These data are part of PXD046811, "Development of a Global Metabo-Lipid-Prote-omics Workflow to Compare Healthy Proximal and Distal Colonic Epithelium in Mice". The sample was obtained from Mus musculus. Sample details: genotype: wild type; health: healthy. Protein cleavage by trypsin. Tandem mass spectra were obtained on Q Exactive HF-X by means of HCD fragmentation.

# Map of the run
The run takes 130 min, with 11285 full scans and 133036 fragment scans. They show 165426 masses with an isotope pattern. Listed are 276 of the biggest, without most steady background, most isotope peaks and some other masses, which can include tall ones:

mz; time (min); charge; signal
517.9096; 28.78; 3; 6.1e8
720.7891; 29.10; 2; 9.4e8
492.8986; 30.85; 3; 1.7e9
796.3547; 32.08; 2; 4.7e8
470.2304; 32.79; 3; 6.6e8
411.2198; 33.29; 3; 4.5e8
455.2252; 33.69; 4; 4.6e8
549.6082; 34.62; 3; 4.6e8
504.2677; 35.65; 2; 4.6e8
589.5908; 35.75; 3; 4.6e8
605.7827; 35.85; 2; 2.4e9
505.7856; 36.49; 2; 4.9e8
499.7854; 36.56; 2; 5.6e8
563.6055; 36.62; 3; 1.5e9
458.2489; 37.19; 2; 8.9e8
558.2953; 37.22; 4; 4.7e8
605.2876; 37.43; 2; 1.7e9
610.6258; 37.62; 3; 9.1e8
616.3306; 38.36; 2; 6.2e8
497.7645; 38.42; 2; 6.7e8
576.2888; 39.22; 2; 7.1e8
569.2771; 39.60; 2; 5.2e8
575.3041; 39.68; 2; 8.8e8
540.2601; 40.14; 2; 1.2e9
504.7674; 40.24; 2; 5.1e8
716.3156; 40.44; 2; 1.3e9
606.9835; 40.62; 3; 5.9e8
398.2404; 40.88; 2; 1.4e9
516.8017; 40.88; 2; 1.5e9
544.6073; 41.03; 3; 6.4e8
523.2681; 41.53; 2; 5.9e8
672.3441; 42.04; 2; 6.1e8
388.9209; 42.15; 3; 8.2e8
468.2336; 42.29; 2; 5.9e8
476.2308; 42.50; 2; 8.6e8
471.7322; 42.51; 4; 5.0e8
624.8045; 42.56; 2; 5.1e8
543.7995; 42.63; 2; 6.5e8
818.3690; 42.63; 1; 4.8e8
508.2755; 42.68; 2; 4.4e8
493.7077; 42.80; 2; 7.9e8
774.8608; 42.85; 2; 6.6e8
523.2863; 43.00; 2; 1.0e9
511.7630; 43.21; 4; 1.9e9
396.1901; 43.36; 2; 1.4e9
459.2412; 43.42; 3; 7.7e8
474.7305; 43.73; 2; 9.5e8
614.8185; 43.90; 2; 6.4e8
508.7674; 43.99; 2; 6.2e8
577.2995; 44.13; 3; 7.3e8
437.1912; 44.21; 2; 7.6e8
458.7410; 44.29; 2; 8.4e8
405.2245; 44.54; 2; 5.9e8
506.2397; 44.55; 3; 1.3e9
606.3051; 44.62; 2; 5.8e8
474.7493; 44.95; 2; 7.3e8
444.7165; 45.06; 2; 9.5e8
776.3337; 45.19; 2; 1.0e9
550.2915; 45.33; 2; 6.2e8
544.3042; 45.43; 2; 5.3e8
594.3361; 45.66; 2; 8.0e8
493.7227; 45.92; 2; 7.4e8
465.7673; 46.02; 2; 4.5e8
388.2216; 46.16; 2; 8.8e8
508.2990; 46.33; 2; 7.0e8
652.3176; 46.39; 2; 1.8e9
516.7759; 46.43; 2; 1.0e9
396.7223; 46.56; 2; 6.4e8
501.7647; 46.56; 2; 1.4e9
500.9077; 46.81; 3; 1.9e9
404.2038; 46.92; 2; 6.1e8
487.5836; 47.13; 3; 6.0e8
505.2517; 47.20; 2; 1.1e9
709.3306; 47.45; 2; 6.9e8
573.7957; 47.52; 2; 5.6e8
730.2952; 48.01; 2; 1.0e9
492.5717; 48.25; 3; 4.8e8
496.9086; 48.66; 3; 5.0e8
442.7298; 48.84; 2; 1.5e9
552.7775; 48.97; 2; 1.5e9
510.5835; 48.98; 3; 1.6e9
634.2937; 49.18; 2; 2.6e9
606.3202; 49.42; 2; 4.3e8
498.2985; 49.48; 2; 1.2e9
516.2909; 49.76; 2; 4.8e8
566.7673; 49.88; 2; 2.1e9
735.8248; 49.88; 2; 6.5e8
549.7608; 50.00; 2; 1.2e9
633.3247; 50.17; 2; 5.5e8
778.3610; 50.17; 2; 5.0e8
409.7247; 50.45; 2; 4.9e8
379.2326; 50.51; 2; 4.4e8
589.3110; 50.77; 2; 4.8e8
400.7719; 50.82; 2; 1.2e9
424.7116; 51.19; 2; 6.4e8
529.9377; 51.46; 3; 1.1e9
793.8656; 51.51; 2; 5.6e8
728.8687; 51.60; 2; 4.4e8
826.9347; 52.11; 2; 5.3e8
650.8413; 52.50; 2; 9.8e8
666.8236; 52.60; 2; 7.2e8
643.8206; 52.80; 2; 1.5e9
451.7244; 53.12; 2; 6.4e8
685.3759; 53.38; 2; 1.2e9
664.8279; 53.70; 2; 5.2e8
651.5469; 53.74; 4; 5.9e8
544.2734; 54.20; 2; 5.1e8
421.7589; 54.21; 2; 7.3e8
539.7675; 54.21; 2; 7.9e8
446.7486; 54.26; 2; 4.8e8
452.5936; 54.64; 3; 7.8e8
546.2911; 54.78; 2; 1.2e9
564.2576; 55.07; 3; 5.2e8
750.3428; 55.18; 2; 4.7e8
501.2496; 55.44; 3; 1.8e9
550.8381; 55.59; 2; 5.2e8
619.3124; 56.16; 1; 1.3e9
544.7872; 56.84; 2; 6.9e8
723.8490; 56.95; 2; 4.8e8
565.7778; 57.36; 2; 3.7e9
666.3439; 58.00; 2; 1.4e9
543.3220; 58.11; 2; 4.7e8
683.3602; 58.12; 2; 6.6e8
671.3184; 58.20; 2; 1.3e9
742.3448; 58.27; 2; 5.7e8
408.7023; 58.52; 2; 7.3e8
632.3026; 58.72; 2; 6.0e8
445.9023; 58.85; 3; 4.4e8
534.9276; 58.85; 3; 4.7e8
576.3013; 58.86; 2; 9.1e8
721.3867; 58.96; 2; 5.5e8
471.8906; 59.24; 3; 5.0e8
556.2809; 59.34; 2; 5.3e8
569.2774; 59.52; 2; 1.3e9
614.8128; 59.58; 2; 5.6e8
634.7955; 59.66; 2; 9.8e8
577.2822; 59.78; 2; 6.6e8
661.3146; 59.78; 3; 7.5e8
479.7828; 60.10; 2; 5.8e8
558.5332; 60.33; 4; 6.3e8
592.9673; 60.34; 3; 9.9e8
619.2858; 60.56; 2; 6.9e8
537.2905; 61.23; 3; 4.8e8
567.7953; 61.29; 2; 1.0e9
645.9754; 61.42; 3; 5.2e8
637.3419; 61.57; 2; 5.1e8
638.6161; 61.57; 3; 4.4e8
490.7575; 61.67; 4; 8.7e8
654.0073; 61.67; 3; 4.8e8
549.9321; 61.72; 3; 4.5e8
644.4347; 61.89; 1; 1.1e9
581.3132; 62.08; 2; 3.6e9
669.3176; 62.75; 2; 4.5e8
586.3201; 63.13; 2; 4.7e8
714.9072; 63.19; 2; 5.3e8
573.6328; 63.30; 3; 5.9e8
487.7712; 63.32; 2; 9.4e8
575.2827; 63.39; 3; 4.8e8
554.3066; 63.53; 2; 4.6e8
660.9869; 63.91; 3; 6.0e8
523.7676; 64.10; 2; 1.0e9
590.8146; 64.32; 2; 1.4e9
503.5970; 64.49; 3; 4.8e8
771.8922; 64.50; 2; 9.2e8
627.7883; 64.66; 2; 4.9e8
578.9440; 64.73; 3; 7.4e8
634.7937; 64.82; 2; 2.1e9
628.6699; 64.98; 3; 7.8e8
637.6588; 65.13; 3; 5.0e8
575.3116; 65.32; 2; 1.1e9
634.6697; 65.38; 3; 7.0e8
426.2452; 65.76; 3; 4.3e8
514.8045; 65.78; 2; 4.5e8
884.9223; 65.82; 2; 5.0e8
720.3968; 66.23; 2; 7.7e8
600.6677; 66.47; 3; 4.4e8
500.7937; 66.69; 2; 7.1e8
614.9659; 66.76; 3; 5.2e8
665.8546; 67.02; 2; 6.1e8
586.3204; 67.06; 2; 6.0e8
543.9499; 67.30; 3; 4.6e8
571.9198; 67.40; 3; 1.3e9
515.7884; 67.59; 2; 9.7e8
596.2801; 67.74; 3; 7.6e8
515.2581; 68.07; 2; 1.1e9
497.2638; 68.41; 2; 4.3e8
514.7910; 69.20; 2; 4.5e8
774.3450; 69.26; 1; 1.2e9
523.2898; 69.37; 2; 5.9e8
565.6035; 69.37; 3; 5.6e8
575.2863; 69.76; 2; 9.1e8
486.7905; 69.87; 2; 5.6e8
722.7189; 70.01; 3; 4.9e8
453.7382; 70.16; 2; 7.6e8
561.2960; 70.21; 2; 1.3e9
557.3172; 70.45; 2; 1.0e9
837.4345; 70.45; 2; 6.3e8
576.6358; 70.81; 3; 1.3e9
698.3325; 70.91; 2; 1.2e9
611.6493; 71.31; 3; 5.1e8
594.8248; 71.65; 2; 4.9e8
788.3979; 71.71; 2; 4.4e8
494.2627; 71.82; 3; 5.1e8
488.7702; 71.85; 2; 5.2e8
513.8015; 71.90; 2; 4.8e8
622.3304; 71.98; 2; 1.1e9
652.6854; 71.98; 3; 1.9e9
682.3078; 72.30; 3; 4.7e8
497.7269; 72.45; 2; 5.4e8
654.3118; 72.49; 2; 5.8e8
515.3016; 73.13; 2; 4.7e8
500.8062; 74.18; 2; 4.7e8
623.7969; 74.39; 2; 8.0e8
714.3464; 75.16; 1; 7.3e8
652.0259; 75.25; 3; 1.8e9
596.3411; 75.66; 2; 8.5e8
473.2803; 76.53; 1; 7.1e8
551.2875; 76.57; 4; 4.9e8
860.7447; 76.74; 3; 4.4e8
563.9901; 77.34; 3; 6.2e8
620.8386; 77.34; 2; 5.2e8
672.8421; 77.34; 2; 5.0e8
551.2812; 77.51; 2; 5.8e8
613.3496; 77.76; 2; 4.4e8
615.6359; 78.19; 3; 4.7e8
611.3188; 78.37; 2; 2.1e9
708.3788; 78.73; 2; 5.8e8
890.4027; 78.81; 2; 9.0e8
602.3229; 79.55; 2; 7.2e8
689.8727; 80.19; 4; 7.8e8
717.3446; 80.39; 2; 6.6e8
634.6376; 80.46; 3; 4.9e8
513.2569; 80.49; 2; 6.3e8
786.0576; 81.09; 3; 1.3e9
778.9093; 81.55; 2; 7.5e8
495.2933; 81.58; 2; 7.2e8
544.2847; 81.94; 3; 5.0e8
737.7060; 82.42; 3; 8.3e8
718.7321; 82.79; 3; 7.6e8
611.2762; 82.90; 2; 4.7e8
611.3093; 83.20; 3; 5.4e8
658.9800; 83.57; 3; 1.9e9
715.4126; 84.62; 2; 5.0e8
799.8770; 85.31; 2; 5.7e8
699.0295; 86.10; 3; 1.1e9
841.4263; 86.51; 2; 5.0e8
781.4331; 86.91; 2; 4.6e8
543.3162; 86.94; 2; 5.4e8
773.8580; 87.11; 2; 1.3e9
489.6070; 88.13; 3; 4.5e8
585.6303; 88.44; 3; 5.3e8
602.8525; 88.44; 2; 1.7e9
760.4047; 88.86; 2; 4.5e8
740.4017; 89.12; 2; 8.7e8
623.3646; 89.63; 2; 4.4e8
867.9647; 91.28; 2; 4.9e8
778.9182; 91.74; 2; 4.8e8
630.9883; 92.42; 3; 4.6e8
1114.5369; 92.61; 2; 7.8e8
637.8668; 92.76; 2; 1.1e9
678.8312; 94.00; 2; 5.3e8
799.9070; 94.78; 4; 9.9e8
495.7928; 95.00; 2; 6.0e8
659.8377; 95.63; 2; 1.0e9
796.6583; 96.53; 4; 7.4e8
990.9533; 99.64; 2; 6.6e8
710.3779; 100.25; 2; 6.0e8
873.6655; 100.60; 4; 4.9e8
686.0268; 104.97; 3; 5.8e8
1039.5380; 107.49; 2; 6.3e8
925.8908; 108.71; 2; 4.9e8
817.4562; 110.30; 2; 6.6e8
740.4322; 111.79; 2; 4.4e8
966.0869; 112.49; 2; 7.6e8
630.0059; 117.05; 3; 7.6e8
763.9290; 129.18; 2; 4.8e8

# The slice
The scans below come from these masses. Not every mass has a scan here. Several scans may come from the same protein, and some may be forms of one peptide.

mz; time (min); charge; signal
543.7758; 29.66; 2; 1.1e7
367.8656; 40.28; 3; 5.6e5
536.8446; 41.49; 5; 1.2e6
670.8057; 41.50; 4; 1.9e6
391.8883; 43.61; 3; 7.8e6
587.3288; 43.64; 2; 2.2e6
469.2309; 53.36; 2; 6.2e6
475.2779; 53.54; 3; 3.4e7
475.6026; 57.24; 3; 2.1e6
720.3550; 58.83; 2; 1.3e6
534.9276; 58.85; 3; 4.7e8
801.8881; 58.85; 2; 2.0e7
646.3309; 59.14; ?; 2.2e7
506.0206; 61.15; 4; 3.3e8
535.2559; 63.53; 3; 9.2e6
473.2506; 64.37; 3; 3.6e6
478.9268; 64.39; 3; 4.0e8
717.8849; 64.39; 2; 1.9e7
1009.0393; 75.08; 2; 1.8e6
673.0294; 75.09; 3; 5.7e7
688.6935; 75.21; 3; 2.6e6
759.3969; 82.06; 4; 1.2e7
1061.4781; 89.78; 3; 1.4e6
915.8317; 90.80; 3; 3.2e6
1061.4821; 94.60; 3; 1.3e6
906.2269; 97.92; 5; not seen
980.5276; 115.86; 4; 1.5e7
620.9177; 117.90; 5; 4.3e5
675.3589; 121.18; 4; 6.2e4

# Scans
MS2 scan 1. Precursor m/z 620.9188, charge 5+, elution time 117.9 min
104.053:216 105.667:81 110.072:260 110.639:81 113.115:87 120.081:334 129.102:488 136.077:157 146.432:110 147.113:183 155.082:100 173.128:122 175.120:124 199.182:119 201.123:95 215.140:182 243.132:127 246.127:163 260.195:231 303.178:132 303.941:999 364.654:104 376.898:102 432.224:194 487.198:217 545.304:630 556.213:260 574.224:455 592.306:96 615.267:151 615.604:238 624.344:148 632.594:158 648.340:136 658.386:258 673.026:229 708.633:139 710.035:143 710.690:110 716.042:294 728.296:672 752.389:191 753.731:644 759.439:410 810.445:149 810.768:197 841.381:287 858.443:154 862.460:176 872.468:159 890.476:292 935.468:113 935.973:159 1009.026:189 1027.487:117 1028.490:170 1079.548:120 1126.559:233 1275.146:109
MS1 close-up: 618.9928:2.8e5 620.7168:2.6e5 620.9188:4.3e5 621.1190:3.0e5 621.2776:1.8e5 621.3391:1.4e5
Peaks accounted for:
147.113  y1+
260.195  y2+
752.389  y6+
1079.548  y9+
1009.026  y16++
673.026  y16+++
716.042  y17+++
753.731  y18+++
810.445  y20+++
487.198  b4+
574.224  b5+
728.296  b7+
364.654  b7++
841.381  b8+
129.102  y1-H2O+
556.213  b5-H2O+
110.072  immonium H
120.081  immonium F
136.077  immonium Y
Leading candidate: HEYGSPGILEFFHHQLKDIVEYAELK selected as M+1
Probability correct: 90%

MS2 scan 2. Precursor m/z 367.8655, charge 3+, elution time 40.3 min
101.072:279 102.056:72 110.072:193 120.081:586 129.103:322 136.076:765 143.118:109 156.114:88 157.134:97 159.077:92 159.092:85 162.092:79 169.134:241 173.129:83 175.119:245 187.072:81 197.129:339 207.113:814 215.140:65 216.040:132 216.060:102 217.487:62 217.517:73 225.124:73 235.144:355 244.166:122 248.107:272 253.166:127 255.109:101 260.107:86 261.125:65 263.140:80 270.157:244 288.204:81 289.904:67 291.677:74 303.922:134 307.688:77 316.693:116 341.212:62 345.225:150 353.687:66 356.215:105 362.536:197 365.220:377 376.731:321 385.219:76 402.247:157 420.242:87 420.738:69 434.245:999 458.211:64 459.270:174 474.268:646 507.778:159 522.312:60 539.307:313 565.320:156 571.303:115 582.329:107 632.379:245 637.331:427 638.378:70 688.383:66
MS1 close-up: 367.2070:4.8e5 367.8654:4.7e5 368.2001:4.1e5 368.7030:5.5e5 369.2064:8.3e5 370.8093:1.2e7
Peaks accounted for:
175.119  y1+
291.677  y5++
341.212  y6++
376.731  y7++
434.245  y8++
507.778  y9++
565.320  y5-NH3+
207.113  a2+
120.081  immonium F
Leading candidate: SFDAVGPRPR
Probability correct: 90%

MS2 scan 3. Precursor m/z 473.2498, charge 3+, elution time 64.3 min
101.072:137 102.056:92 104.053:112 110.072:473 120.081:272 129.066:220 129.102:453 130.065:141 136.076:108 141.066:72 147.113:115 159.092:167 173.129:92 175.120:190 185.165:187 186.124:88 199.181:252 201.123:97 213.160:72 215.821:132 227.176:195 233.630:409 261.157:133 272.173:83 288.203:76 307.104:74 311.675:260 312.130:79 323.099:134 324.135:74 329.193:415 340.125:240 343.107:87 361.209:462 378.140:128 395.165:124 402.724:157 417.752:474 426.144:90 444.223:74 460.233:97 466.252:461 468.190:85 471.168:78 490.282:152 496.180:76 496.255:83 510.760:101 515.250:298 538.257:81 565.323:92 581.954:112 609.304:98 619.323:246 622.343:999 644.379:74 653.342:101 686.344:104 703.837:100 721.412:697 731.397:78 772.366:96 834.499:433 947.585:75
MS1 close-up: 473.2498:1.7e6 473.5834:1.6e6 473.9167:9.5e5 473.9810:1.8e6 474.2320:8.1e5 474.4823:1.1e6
Peaks accounted for:
175.120  y1+
272.173  y2+
329.193  y3+
466.252  y4+
233.630  y4++
565.323  y5+
622.343  y6+
311.675  y6++
721.412  y7+
361.209  y7++
834.499  y8+
417.752  y8++
947.585  y9+
129.066  b2+
340.125  b4+
471.168  b5+
323.099  b4-NH3+
101.072  a2+
312.130  a4+
185.165  LV-CO internal
199.181  LL-CO internal
213.160  LV internal
227.176  LL internal
343.107  NN(-17.03)M internal
104.053  immonium M
110.072  immonium H
Leading candidate: AGNN(-17.03)MLLVGVHGPR
Probability correct: 35%
Could also be: AGN(-17.03)NMLLVGVHGPR [35%]; another sequence or form [30%]
Localization is not certain.

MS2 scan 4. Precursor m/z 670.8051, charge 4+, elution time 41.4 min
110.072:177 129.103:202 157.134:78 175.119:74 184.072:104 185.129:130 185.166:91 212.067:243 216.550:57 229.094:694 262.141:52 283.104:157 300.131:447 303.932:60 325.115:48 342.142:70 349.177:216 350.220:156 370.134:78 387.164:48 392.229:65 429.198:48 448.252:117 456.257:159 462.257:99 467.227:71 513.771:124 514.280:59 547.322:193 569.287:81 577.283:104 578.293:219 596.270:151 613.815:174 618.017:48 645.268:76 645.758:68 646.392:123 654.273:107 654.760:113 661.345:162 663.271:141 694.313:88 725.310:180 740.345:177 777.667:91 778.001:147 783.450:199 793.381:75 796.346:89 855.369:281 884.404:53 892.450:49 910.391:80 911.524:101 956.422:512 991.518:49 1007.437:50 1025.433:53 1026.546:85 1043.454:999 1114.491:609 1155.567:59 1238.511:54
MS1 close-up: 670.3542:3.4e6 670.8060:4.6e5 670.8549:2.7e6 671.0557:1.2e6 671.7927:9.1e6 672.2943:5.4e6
Peaks accounted for:
175.119  y1+
467.227  y3+
596.270  y4+
725.310  y5+
796.346  y6+
910.391  y7+
1025.433  y8+
777.667  y19+++
350.220  b3+
1155.567  b10+
578.293  b10++
569.287  b10-H2O++
185.166  a2+
110.072  immonium H
778.001  y19+++ iso1
Leading candidate: LVHPTDKYSNKDC(+57.02)PDNAEEYER
Probability correct: 90%
Apparently also in the isolation window: NNASTDYDLSDK, charge 2, m/z 671.79; its peaks: b2+ 229.094, y2+ 262.141, b3+ 300.131, b4+ 387.164, y4+ 462.257, y5+ 577.283, y6+ 740.345, y7+ 855.369, y8+ 956.422, y9+ 1043.454, y10+ 1114.491

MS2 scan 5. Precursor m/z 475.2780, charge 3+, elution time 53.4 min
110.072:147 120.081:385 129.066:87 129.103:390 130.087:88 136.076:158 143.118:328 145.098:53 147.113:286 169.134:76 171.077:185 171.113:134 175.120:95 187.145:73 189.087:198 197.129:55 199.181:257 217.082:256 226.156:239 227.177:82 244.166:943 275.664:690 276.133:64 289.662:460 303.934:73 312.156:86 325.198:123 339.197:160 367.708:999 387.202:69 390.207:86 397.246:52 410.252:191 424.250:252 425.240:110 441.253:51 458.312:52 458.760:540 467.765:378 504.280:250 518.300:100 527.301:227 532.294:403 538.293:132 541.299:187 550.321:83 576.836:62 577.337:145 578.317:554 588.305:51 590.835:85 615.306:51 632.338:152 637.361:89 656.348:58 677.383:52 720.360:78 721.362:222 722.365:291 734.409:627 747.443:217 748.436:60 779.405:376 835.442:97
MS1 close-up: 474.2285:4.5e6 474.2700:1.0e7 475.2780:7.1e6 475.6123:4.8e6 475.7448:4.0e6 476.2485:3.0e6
Peaks accounted for:
147.113  y1+
244.166  y2+
577.337  y5+
747.443  y7+
441.253  b4+
578.317  b5+
289.662  b5++
677.383  b6+
339.197  b6++
734.409  b7+
367.708  b7++
424.250  b8++
467.765  b9++
541.299  b10++
590.835  b11++
129.103  y1-H2O+
130.087  y1-NH3+
226.156  y2-H2O+
458.760  b9-H2O++
532.294  b10-H2O++
550.321  a5+
143.118  GI-CO internal
169.134  VP-CO internal
171.113  GI internal
197.129  VP internal
110.072  immonium H
120.081  immonium F
Leading candidate: LRNGHVGISFVPK
Probability correct: 99%

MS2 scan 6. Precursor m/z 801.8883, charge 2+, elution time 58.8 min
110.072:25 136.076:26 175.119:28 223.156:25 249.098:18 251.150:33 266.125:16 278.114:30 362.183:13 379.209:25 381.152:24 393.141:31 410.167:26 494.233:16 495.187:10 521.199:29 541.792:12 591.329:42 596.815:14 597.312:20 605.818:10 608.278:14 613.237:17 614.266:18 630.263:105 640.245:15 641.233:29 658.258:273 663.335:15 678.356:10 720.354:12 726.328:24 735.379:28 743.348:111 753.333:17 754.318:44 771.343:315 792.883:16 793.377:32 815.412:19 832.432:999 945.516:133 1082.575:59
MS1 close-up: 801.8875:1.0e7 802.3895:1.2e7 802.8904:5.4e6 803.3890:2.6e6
Peaks accounted for:
175.119  y1+
591.329  y5+
678.356  y6+
735.379  y7+
832.432  y8+
945.516  y9+
1082.575  y10+
541.792  y10++
605.818  y11++
663.335  y12++
720.354  y13++
278.114  b2+
393.141  b3+
521.199  b4+
658.258  b5+
771.343  b6+
815.412  y8-NH3+
596.815  y11-H2O++
597.312  y11-NH3++
640.245  b5-H2O+
641.233  b5-NH3+
753.333  b6-H2O+
754.318  b6-NH3+
630.263  a5+
743.348  a6+
792.883  precursor-H2O++
793.377  precursor-NH3++
223.156  HI-CO internal
251.150  HI internal
266.125  QH internal
379.209  QHI internal
381.152  DQH internal
494.233  DQHI internal
110.072  immonium H
136.076  immonium Y
Leading candidate: YNDQHIPGSPFTAR
Probability correct: 99%

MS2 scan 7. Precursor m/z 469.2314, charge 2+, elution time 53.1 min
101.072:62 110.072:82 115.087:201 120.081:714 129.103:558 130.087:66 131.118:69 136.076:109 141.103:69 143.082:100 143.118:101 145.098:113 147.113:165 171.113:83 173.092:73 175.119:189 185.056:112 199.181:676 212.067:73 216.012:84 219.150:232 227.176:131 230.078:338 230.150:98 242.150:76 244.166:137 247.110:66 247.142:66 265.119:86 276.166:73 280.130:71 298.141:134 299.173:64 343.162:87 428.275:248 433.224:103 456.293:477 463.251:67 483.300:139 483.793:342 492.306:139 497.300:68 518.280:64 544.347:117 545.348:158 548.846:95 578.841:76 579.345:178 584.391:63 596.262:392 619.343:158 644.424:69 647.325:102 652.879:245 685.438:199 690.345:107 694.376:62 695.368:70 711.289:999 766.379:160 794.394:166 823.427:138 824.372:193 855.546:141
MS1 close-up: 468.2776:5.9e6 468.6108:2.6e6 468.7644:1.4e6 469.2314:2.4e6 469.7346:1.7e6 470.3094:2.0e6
Peaks accounted for:
175.119  y1+
596.262  y5+
711.289  y6+
824.372  y7+
227.176  b2+
199.181  a2+
120.081  immonium F
Leading candidate: IIDGFC(+57.02)GR
Probability correct: 99%

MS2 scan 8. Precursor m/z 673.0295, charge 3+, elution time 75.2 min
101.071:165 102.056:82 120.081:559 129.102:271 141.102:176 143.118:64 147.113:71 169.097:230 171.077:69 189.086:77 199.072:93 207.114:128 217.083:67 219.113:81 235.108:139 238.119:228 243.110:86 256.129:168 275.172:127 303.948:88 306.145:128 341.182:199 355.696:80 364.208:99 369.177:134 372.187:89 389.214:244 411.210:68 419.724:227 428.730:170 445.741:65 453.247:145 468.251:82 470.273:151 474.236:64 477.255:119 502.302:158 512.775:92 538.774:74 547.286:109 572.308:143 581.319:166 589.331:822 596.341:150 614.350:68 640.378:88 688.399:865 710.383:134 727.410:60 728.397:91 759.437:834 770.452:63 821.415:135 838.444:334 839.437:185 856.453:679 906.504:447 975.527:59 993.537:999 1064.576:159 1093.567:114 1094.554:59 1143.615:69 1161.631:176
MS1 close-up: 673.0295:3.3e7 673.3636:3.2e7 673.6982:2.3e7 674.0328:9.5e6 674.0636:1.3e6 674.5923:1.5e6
Peaks accounted for:
147.113  y1+
275.172  y3+
389.214  y4+
502.302  y5+
589.331  y6+
688.399  y7+
759.437  y8+
906.504  y9+
993.537  y10+
1064.576  y11+
1161.631  y12+
581.319  y12++
217.083  b2+
614.350  b6+
728.397  b7+
856.453  b8+
428.730  b8++
477.255  b9++
512.775  b10++
129.102  y1-H2O+
372.187  y4-NH3+
572.308  y6-NH3+
975.527  y10-H2O+
1143.615  y12-H2O+
199.072  b2-H2O+
369.177  b4-H2O+
596.341  b6-H2O+
710.383  b7-H2O+
355.696  b7-H2O++
838.444  b8-H2O+
419.724  b8-H2O++
468.251  b9-H2O++
1093.567  b11-H2O+
1094.554  b11-NH3+
547.286  b11-H2O++
102.056  a1+
189.086  a2+
141.102  PA-CO internal
169.097  PA internal
207.114  SF-CO internal
219.113  FA internal
235.108  SF internal
238.119  PAS-H2O internal
243.110  NQ internal
256.129  PAS internal
306.145  ASF internal
470.273  KVNQ internal
474.236  PASFA internal
101.071  immonium Q
120.081  immonium F
Leading candidate: ESGLKVNQPASFAVSLNGAK
Probability correct: 99%

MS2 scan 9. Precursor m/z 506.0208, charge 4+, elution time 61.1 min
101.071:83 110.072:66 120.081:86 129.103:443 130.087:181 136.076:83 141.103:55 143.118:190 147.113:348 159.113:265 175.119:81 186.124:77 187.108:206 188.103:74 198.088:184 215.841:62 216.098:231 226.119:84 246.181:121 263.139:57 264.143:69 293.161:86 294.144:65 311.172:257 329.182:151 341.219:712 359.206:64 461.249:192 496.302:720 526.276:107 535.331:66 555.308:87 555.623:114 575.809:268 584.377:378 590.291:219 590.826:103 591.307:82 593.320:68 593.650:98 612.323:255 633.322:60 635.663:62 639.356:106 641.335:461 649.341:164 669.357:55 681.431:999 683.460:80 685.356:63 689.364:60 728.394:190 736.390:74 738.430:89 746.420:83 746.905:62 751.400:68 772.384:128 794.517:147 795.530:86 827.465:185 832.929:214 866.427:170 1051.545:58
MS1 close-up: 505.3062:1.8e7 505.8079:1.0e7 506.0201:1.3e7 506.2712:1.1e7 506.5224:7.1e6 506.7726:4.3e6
Peaks accounted for:
147.113  y1+
246.181  y2+
751.400  y6+
866.427  y7+
1051.545  y9+
526.276  y9++
575.809  y10++
633.322  y11++
746.905  y13++
832.929  y15++
555.623  y15+++
593.320  y16+++
612.323  y17+++
641.335  y18+++
187.108  b2+
329.182  b7++
129.103  y1-H2O+
130.087  y1-NH3+
226.119  b3-H2O+
159.113  a2+
101.071  immonium Q
120.081  immonium F
593.650  y16+++ iso1
Leading candidate: VSGLGDKVDVGKDQEFTVK
Probability correct: 99%
Apparently also in the isolation window: TIRDLEVVEGSAAR, charge 3, m/z 505.94; its peaks: y1+ 175.119, y5+ 461.249, y6+ 590.291, b6+ 728.394, b7+ 827.465

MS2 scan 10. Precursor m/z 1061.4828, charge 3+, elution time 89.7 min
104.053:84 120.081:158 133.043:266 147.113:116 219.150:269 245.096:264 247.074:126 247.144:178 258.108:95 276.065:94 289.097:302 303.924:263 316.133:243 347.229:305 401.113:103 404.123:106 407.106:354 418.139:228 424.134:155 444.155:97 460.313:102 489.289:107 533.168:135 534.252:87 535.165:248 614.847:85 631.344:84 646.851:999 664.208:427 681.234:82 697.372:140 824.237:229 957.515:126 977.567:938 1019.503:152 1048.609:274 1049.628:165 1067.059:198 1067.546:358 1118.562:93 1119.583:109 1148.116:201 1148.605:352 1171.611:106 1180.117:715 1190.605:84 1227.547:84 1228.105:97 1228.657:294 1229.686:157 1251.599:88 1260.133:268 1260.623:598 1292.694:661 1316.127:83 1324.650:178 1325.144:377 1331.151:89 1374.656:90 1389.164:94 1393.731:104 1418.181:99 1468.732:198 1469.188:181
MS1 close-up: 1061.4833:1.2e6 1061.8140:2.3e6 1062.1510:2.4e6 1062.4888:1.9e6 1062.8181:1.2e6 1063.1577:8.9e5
Peaks accounted for:
147.113  y1+
347.229  y3+
460.313  y4+
977.567  y9+
489.289  y9++
1048.609  y10+
1292.694  y12+
646.851  y12++
1393.731  y13+
697.372  y13++
1067.059  y19++
1180.117  y21++
1260.133  y22++
1324.650  y23++
247.074  b2+
407.106  b3+
535.165  b4+
664.208  b5+
824.237  b6+
614.847  y12-CH4SO++
1251.599  y22-NH3++
1316.127  y23-NH3++
245.096  PM(+15.99) internal
258.108  QE internal
276.065  DC(+57.02) internal
289.097  C(+57.02)Q internal
316.133  PM(+15.99)A internal
404.123  DC(+57.02)Q internal
418.139  C(+57.02)QE internal
444.155  C(+57.02)PEG internal
533.168  DC(+57.02)QE internal
631.344  PGSYLI internal
104.053  immonium M
133.043  immonium C(cam)
1325.144  y23++ iso1
Leading candidate: MDC(+57.02)QEC(+57.02)PEGYRVTYTPM(+15.99)APGSYLISIK
Probability correct: 99%

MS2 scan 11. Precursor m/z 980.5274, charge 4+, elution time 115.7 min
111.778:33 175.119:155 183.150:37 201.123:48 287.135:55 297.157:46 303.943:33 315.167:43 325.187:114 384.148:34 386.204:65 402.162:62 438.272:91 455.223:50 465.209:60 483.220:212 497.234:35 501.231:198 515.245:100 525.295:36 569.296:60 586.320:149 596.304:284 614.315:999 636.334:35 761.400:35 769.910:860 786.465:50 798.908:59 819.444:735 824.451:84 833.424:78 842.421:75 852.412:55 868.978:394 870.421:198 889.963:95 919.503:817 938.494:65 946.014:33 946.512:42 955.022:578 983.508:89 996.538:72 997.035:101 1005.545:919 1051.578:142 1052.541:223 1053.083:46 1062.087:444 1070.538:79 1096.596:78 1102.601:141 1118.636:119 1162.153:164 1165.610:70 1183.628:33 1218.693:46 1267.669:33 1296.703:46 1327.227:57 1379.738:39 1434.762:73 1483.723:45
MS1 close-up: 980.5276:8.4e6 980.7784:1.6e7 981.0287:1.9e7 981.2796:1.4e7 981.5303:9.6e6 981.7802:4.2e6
Peaks accounted for:
175.119  y1+
786.465  y6+
769.910  y13++
819.444  y14++
868.978  y15++
919.503  y16++
955.022  y17++
1005.545  y18++
1062.087  y19++
1118.636  y20++
1162.153  y21++
1218.693  y22++
1434.762  y26++
1102.601  y30+++
315.167  b4+
386.204  b5+
501.231  b6+
614.315  b7+
824.451  b9+
938.494  b10+
1051.578  b11+
1483.723  b15+
1183.628  y9-NH3+
761.400  y13-NH3++
946.014  y17-H2O++
946.512  y17-NH3++
996.538  y18-H2O++
997.035  y18-NH3++
1053.083  y19-H2O++
297.157  b4-H2O+
483.220  b6-H2O+
596.304  b7-H2O+
586.320  a7+
201.123  IS internal
287.135  GSAA internal
325.187  PIN internal
438.272  IPIN internal
Leading candidate: VGSAADIPINISETDLSLLTATVVPPSGREEPC(+57.02)LLKR
Probability correct: 99%

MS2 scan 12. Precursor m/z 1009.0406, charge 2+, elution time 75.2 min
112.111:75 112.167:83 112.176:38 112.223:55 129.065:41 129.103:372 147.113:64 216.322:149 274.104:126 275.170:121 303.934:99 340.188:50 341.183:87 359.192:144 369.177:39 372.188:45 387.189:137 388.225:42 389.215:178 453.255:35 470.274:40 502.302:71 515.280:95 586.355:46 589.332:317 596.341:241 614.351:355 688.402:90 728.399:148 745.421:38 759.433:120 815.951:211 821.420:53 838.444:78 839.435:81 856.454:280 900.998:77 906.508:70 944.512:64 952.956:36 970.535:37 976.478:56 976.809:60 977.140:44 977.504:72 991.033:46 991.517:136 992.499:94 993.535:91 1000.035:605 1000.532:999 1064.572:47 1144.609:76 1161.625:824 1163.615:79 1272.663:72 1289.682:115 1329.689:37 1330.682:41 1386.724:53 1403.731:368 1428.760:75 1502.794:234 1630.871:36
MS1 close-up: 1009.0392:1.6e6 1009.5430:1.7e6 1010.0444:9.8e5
Same neutral mass as scan 8, at another charge and at about the same time. The peaks in common include that scan's y5+, y6+, y7+, y8+, y9+, y10+, y11+ and y12+.
Peaks accounted for:
147.113  y1+
275.170  y3+
389.215  y4+
502.302  y5+
589.332  y6+
688.402  y7+
759.433  y8+
906.508  y9+
993.535  y10+
1064.572  y11+
1161.625  y12+
1289.682  y13+
1403.731  y14+
1502.794  y15+
1630.871  y16+
815.951  y16++
900.998  y18++
944.512  y19++
274.104  b3+
387.189  b4+
515.280  b5+
614.351  b6+
728.399  b7+
856.454  b8+
1329.689  b13+
1428.760  b14+
129.103  y1-H2O+
372.188  y4-NH3+
1144.609  y12-NH3+
1272.663  y13-NH3+
1386.724  y14-NH3+
369.177  b4-H2O+
596.341  b6-H2O+
838.444  b8-H2O+
839.435  b8-NH3+
359.192  a4+
586.355  a6+
1000.035  precursor-H2O++
1000.532  precursor-NH3++
129.065  GA internal
470.274  KVNQ internal
1330.682  b13+ iso1
Leading candidate: ESGLKVNQPASFAVSLNGAK
Probability correct: 99%

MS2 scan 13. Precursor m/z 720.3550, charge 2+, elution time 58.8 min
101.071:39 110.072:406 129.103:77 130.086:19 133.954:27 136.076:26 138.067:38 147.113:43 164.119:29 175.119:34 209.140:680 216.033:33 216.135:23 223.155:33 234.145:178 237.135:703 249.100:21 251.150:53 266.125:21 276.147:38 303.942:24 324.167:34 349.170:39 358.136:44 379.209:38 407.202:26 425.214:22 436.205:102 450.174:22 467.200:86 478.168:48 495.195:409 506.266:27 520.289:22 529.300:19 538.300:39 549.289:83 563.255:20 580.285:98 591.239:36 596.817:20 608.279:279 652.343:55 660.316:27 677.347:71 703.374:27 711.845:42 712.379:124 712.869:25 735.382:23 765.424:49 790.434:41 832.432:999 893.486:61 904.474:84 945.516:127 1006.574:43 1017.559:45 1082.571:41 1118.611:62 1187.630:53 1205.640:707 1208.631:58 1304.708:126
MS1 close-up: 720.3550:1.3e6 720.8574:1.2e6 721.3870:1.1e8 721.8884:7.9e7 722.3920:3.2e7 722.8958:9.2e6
Relative to scan 6, this peptide measures about 163.07 Da lighter. Shared peaks include scan 6's y1+, y7+, y8+, y9+ and y10+. Moved by the same mass: scan 6's b4+ to 358.136 (b3+ here), b5+ to 495.195 (b4+ here), b6+ to 608.279 (b5+ here).
Peaks accounted for:
175.119  y1+
735.382  y7+
832.432  y8+
945.516  y9+
1082.571  y10+
358.136  b3+
495.195  b4+
608.279  b5+
596.817  y11-H2O++
478.168  b4-NH3+
467.200  a4+
580.285  a5+
711.845  precursor-NH3++
379.209  QHI internal
101.071  immonium Q
110.072  immonium H
Leading candidate: NDQHIPGSPFTAR
Probability correct: 75%
Could also be: another sequence or form [25%]

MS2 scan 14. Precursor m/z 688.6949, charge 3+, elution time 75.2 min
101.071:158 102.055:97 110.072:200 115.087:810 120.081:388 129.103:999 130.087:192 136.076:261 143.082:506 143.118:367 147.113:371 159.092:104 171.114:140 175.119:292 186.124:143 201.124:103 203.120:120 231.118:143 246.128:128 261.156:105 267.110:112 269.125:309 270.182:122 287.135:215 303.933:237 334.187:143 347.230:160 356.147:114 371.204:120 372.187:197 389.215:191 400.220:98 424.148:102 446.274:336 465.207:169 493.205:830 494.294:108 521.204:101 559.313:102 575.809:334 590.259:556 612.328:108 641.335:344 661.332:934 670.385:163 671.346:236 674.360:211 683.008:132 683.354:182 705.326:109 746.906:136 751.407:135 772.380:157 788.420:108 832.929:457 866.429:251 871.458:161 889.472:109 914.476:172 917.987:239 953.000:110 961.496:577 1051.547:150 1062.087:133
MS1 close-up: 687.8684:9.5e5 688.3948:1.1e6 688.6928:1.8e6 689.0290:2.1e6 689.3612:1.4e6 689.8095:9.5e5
Compared with scan 9, this peptide measures about 43.01 Da heavier. The peaks in common include that scan's y6+, y7+, y9+, y10++, y13++, y15++, y17+++ and y18+++.
Peaks accounted for:
147.113  y1+
347.230  y3+
494.294  y4+
751.407  y6+
866.429  y7+
1051.547  y9+
575.809  y10++
746.906  y13++
832.929  y15++
889.472  y16++
917.987  y17++
612.328  y17+++
961.496  y18++
641.335  y18+++
143.082  b1+
287.135  b3+
400.220  b4+
129.103  y1-H2O+
130.087  y1-NH3+
269.125  b3-H2O+
115.087  a1+
372.187  KDQ internal
101.071  immonium Q
102.055  immonium E
120.081  immonium F
Leading candidate: (+43.01)-VSGLGDKVDVGKDQEFTVK
Probability correct: 85%
Could also be: another sequence or form [15%]

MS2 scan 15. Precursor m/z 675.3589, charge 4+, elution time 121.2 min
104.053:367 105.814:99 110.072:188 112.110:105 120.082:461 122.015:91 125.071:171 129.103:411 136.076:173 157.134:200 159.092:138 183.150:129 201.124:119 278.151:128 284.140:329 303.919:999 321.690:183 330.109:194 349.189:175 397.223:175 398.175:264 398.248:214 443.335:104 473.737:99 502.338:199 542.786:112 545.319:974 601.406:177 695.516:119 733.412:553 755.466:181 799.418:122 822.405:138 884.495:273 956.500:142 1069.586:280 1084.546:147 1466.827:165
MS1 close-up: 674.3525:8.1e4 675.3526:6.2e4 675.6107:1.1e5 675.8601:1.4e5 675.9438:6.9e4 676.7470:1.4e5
Peaks accounted for:
956.500  y8+
1069.586  y9+
733.412  y12++
398.248  b3+
545.319  b4+
321.690  b5++
755.466  b6+
884.495  b7+
129.103  y1-H2O+
1084.546  b9-H2O+
542.786  b9-H2O++
284.140  PW internal
397.223  PWI internal
104.053  immonium M
110.072  immonium H
120.082  immonium F
159.092  immonium W
Leading candidate: RIQFPIEMSMPWILTDHILETK
Probability correct: 90%

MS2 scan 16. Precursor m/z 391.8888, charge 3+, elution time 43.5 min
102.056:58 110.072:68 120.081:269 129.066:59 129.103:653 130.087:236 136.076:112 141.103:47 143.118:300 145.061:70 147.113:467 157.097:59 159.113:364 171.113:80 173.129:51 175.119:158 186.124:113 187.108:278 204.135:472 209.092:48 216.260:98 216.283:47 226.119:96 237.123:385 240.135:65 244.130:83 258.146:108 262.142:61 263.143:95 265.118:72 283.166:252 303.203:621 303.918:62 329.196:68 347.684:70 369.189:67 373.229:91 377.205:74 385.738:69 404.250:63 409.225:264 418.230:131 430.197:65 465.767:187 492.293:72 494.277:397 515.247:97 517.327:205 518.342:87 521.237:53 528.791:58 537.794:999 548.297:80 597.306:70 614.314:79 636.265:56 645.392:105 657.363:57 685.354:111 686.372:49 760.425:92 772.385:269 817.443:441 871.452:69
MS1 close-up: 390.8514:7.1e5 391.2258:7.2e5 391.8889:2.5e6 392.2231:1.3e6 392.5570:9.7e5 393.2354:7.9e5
Against scan 9, the neutral mass is about 847.41 Da lighter. Recurring here: that scan's b2+ and y1+. Moved by the same mass, divided by the ion's charge: that scan's y9+ to 204.135 (y2+ here), y15++ to 409.225 (y8++ here).
Peaks accounted for:
147.113  y1+
204.135  y2+
303.203  y3+
418.230  y4+
645.392  y6+
760.425  y7+
817.443  y8+
409.225  y8++
465.767  y9++
494.277  y10++
537.794  y11++
187.108  b2+
244.130  b3+
657.363  b7+
871.452  b9+
129.103  y1-H2O+
130.087  y1-NH3+
186.124  y2-H2O+
528.791  y11-H2O++
226.119  b3-H2O+
159.113  a2+
143.118  GL-CO internal
145.061  SG internal
157.097  VG internal
171.113  GL internal
240.135  SGL-H2O internal
258.146  SGL internal
Leading candidate: VSGLGDKVDVGK
Probability correct: 99%

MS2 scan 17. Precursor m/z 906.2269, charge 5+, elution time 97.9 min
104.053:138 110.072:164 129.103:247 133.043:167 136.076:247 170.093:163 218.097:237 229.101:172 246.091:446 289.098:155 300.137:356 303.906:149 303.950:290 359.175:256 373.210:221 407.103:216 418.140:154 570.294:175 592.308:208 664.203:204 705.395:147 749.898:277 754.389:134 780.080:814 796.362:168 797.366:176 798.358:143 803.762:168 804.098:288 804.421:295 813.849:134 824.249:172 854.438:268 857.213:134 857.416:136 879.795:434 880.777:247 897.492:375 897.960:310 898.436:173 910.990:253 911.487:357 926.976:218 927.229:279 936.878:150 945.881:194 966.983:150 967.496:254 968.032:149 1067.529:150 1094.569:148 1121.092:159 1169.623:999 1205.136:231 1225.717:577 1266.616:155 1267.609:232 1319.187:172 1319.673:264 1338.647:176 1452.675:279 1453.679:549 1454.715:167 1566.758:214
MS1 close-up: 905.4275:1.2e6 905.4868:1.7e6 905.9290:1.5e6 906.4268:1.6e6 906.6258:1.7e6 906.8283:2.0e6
Against scan 10, this peptide measures about 1344.67 Da heavier. Recurring here: that scan's b3+, b5+ and b6+. Shifted by that mass, divided by the ion's charge: scan 10's y12++ to 1319.187 (y25++ here).
Peaks accounted for:
592.308  y6+
705.395  y7+
754.389  y14++
854.438  y16++
910.990  y17++
1121.092  y21++
1169.623  y22++
780.080  y22+++
1205.136  y23++
803.762  y23+++
1319.187  y25++
879.795  y25+++
407.103  b3+
664.203  b5+
824.249  b6+
945.881  b15++
129.103  y1-H2O+
936.878  b15-H2O++
300.137  PMA internal
418.140  C(+57.02)QE internal
104.053  immonium M
110.072  immonium H
133.043  immonium C(cam)
136.076  immonium Y
804.098  y23+++ iso1
911.487  y17++ iso1
Leading candidate: MDC(+57.02)QEC(+57.02)PEGYRVTYTPMAPGSYLISIKYGGPYHIGGSPFK
Probability correct: 90%

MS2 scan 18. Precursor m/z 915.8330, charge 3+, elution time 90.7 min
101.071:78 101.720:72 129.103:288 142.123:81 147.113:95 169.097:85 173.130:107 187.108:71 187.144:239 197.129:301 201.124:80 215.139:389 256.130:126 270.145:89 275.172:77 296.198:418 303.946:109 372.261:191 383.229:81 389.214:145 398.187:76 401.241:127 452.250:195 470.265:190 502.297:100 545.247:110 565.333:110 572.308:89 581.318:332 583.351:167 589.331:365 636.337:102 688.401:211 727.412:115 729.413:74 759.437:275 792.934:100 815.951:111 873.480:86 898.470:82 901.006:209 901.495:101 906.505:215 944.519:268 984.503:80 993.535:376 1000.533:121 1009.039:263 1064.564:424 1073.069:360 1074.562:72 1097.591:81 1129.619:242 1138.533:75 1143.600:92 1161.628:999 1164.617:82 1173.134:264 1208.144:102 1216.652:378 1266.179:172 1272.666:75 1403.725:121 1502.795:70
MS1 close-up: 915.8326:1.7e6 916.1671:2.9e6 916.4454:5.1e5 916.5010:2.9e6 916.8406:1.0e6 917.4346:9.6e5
Relative to scan 8, the neutral mass is about 728.41 Da heavier. Recurring here: that scan's y6+, y7+, y8+, y9+, y10+, y11+, y12+ and y12++. Moved by the same mass, divided by the ion's charge: scan 8's b8++ to 792.934 (b15++ here).
Peaks accounted for:
147.113  y1+
275.172  y3+
389.214  y4+
502.297  y5+
589.331  y6+
688.401  y7+
759.437  y8+
906.505  y9+
993.535  y10+
1064.564  y11+
1161.628  y12+
581.318  y12++
1403.725  y14+
1502.795  y15+
815.951  y16++
901.006  y18++
944.519  y19++
1009.039  y20++
1073.069  y21++
1129.619  y22++
1173.134  y23++
1216.652  y24++
1266.179  y25++
215.139  b2+
401.241  b4+
729.413  b7+
792.934  b15++
129.103  y1-H2O+
201.124  y2-NH3+
572.308  y6-NH3+
1272.666  y13-NH3+
636.337  y13-H2O++
1000.533  y20-NH3++
1164.617  y23-NH3++
197.129  b2-H2O+
296.198  b3-H2O+
383.229  b4-H2O+
470.265  b5-H2O+
583.351  b6-H2O+
984.503  b10-H2O+
1097.591  b11-H2O+
187.144  a2+
169.097  PA internal
187.108  VS internal
256.130  PAS internal
101.071  immonium Q
Leading candidate: LTVSSLQESGLKVNQPASFAVSLNGAK
Probability correct: 99%

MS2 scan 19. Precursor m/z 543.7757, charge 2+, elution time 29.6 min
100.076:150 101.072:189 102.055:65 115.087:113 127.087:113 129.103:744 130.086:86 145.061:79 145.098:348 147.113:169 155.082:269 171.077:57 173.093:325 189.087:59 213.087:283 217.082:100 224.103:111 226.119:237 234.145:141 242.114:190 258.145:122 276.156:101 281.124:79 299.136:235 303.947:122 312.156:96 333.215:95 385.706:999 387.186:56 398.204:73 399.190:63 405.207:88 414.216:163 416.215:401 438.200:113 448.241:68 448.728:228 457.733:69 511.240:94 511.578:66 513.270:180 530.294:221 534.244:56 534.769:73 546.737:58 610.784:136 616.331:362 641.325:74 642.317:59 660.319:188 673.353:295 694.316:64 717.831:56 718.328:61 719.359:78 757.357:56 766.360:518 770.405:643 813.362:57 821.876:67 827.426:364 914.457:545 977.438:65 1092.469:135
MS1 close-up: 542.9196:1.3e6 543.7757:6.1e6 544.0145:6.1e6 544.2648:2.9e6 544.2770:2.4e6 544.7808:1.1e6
Peaks accounted for:
147.113  y1+
234.145  y2+
333.215  y3+
448.241  y4+
616.331  y6+
673.353  y7+
770.405  y8+
385.706  y8++
827.426  y9+
414.216  y9++
914.457  y10+
457.733  y10++
173.093  b2+
129.103  y1-H2O+
130.086  y1-NH3+
405.207  y9-H2O++
448.728  y10-H2O++
155.082  b2-H2O+
242.114  b3-H2O+
299.136  b4-H2O+
145.098  a2+
534.769  precursor-H2O++
145.061  SG internal
171.077  TS-H2O internal
189.087  TS internal
226.119  GPA internal
438.200  PGPAD internal
Leading candidate: ATSGPGPADVSK
Probability correct: 99%

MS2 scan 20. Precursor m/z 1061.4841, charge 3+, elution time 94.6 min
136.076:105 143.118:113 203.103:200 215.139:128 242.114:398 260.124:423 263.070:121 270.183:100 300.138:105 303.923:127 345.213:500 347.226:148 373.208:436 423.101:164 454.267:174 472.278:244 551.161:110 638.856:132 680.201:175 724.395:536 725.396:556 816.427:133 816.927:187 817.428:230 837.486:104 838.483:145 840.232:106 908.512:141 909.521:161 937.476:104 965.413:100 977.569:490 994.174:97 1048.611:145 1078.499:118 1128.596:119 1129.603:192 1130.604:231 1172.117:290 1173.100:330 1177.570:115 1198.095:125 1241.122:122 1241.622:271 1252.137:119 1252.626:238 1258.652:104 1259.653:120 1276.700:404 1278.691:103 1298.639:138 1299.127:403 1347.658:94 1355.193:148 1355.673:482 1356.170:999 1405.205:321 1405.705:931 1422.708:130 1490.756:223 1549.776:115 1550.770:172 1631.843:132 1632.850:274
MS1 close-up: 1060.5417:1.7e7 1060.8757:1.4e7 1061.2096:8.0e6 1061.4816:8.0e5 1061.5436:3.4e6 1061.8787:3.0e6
The same precursor as scan 10, but 5 min later. A modification may sit on another residue here, which would move the fragments between the two sites. Shared peaks include that scan's y3+, y9+ and y10+.
Peaks accounted for:
347.226  y3+
977.569  y9+
1048.611  y10+
1276.700  y12+
638.856  y12++
1172.117  y21++
1252.137  y22++
263.070  b2+
423.101  b3+
551.161  b4+
680.201  b5+
840.232  b6+
136.076  immonium Y
Leading candidate: M(+15.99)DC(+57.02)QEC(+57.02)PEGYRVTYTPMAPGSYLISIK
Probability correct: 90%

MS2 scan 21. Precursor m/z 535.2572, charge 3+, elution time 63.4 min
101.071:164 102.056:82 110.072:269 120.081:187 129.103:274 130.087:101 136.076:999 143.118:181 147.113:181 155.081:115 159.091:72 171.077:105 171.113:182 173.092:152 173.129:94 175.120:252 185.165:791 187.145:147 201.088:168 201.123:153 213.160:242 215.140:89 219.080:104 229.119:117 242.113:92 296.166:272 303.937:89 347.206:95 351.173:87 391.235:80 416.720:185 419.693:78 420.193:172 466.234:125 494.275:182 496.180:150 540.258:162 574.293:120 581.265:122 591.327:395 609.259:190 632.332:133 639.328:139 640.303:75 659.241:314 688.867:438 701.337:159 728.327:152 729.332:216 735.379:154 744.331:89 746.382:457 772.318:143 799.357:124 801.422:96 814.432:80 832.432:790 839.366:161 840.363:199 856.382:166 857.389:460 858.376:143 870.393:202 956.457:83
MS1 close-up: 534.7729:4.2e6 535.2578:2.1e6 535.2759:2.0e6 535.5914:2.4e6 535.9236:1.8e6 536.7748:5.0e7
Relative to scan 6, the neutral mass is about 0.99 Da heavier. Recurring here: that scan's y1+, y5+, y7+ and y8+. Shifted by that mass: scan 6's b5+ to 659.241, b6+ to 772.318.
Peaks accounted for:
175.120  y1+
347.206  y3+
494.275  y4+
591.327  y5+
296.166  y5++
735.379  y7+
832.432  y8+
416.720  y8++
659.241  b5+
772.318  b6+
574.293  y5-NH3+
814.432  y8-H2O+
744.331  a6+
242.113  PGS internal
496.180  N(+0.98)DQH internal
101.071  immonium Q
110.072  immonium H
120.081  immonium F
136.076  immonium Y
Leading candidate: YN(+0.98)DQHIPGSPFTAR
Probability correct: 90%
Could also be: YNDQ(+0.98)HIPGSPFTAR [5%]
Localization is not certain.

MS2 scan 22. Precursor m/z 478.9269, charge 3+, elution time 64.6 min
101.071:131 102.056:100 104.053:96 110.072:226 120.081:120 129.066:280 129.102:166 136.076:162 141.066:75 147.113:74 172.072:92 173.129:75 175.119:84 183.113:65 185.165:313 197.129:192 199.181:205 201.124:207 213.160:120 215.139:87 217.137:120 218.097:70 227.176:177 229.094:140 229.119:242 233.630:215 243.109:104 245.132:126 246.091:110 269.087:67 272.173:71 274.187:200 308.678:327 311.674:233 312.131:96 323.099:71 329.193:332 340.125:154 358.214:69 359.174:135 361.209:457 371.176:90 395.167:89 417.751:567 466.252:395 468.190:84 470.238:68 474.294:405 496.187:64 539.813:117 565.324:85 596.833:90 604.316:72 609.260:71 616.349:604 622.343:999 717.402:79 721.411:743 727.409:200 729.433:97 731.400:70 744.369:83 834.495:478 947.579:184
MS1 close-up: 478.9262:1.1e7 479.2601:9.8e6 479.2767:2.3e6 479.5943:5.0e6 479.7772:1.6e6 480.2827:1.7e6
Peaks accounted for:
175.119  y1+
272.173  y2+
329.193  y3+
466.252  y4+
233.630  y4++
565.324  y5+
622.343  y6+
311.674  y6++
721.411  y7+
361.209  y7++
834.495  y8+
417.751  y8++
947.579  y9+
474.294  y9++
539.813  y10++
596.833  y11++
129.066  b2+
243.109  b3+
340.125  b4-NH3+
101.071  a2+
172.072  GN internal
185.165  LV-CO internal
199.181  LL-CO internal
213.160  LV internal
217.137  ML-CO internal
218.097  NM-CO internal
227.176  LL internal
229.094  NN internal
245.132  ML internal
246.091  NM internal
358.214  MLL internal
359.174  NML internal
104.053  immonium M
110.072  immonium H
Leading candidate: AGNNMLLVGVHGPR
Probability correct: 99%

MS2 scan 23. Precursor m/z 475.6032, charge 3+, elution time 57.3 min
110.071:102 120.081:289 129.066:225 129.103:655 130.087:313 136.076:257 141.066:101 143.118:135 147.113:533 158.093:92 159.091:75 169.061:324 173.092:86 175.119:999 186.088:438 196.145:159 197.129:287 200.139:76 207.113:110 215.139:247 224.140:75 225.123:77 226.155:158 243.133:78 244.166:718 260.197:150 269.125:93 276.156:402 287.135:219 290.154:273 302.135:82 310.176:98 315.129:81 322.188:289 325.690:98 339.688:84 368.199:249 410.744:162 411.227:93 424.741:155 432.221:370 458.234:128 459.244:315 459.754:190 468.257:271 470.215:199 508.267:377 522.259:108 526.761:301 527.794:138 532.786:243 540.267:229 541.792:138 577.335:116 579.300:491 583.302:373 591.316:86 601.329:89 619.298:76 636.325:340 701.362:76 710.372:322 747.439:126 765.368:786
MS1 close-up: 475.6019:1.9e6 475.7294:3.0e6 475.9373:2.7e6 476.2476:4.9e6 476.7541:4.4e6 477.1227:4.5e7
Compared with scan 5, the neutral mass is about 0.98 Da heavier. Shared peaks include that scan's y1+, y2+, y5+ and y7+. Shifted by that mass, divided by the ion's charge: that scan's b5+ to 579.300, b5++ to 290.154, b6++ to 339.688, b7++ to 368.199, b8++ to 424.741.
Peaks accounted for:
147.113  y1+
244.166  y2+
577.335  y5+
747.439  y7+
579.300  b5+
290.154  b5++
339.688  b6++
368.199  b7++
424.741  b8++
468.257  b9++
541.792  b10++
129.103  y1-H2O+
130.087  y1-NH3+
226.155  y2-H2O+
532.786  b10-H2O++
110.071  immonium H
120.081  immonium F
Leading candidate: LRN(+0.98)GHVGISFVPK
Probability correct: 95%

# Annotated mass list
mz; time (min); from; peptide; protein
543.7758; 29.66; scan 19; ATSGPGPADVSK; Flna
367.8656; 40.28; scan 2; SFDAVGPRPR; -
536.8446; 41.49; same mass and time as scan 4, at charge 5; LVHPTDKYSNKDC(+57.02)PDNAEEYER; Cyfip1
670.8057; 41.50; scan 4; LVHPTDKYSNKDC(+57.02)PDNAEEYER; Cyfip1
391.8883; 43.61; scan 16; VSGLGDKVDVGK; Flna
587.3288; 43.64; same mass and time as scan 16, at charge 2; VSGLGDKVDVGK; Flna
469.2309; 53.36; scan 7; IIDGFC(+57.02)GR; Commd8
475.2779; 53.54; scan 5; LRNGHVGISFVPK; Flna
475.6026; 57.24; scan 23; LRN(+0.98)GHVGISFVPK; Flna
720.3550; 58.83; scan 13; NDQHIPGSPFTAR (uncertain); Flna, if the peptide is right
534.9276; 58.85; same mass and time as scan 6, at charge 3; YNDQHIPGSPFTAR; Flna
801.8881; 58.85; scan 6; YNDQHIPGSPFTAR; Flna
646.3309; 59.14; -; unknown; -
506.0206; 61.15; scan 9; VSGLGDKVDVGKDQEFTVK; Flna
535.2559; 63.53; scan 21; YN(+0.98)DQHIPGSPFTAR (site uncertain); Flna
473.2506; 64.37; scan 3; AGNN(-17.03)MLLVGVHGPR (only a guess); Flna, if the peptide is right
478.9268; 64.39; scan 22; AGNNMLLVGVHGPR; Flna
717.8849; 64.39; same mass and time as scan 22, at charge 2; AGNNMLLVGVHGPR; Flna
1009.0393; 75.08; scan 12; ESGLKVNQPASFAVSLNGAK; Flna
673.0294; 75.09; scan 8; ESGLKVNQPASFAVSLNGAK; Flna
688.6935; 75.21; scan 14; (+43.01)-VSGLGDKVDVGKDQEFTVK; Flna
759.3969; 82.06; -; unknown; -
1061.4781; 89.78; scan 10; MDC(+57.02)QEC(+57.02)PEGYRVTYTPM(+15.99)APGSYLISIK; Flna
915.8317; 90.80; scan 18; LTVSSLQESGLKVNQPASFAVSLNGAK; Flna
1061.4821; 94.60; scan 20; M(+15.99)DC(+57.02)QEC(+57.02)PEGYRVTYTPMAPGSYLISIK; Flna
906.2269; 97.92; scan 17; MDC(+57.02)QEC(+57.02)PEGYRVTYTPMAPGSYLISIKYGGPYHIGGSPFK; Flna
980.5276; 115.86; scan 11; VGSAADIPINISETDLSLLTATVVPPSGREEPC(+57.02)LLKR; Flna
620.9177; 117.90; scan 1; HEYGSPGILEFFHHQLKDIVEYAELK selected as M+1; Cyfip1
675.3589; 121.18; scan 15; RIQFPIEMSMPWILTDHILETK; Cyfip1 (or a close relative)

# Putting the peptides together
- Scans 1, 4 and 15: 3 peptides of Cytoplasmic FMR1-interacting protein 1 (Cyfip1, Q7TMB8). These scans cover residues 416-437, 635-656 and 965-990 of its 1253 residues. 1 of the peptides could also come from a close relative.
- Scans 5, 6, 8, 9, 10, 11, 12, 14, 16, 17, 18, 19, 20, 21, 22 and 23: 11 peptides of Filamin-A (Flna, Q8BTM8). These scans cover residues 976-994, 1938-1951, 1965-2014, 2335-2361, 2474-2513, 2548-2559 and 2585-2598 of its 2647 residues. Scans 3 and 13 may belong here too.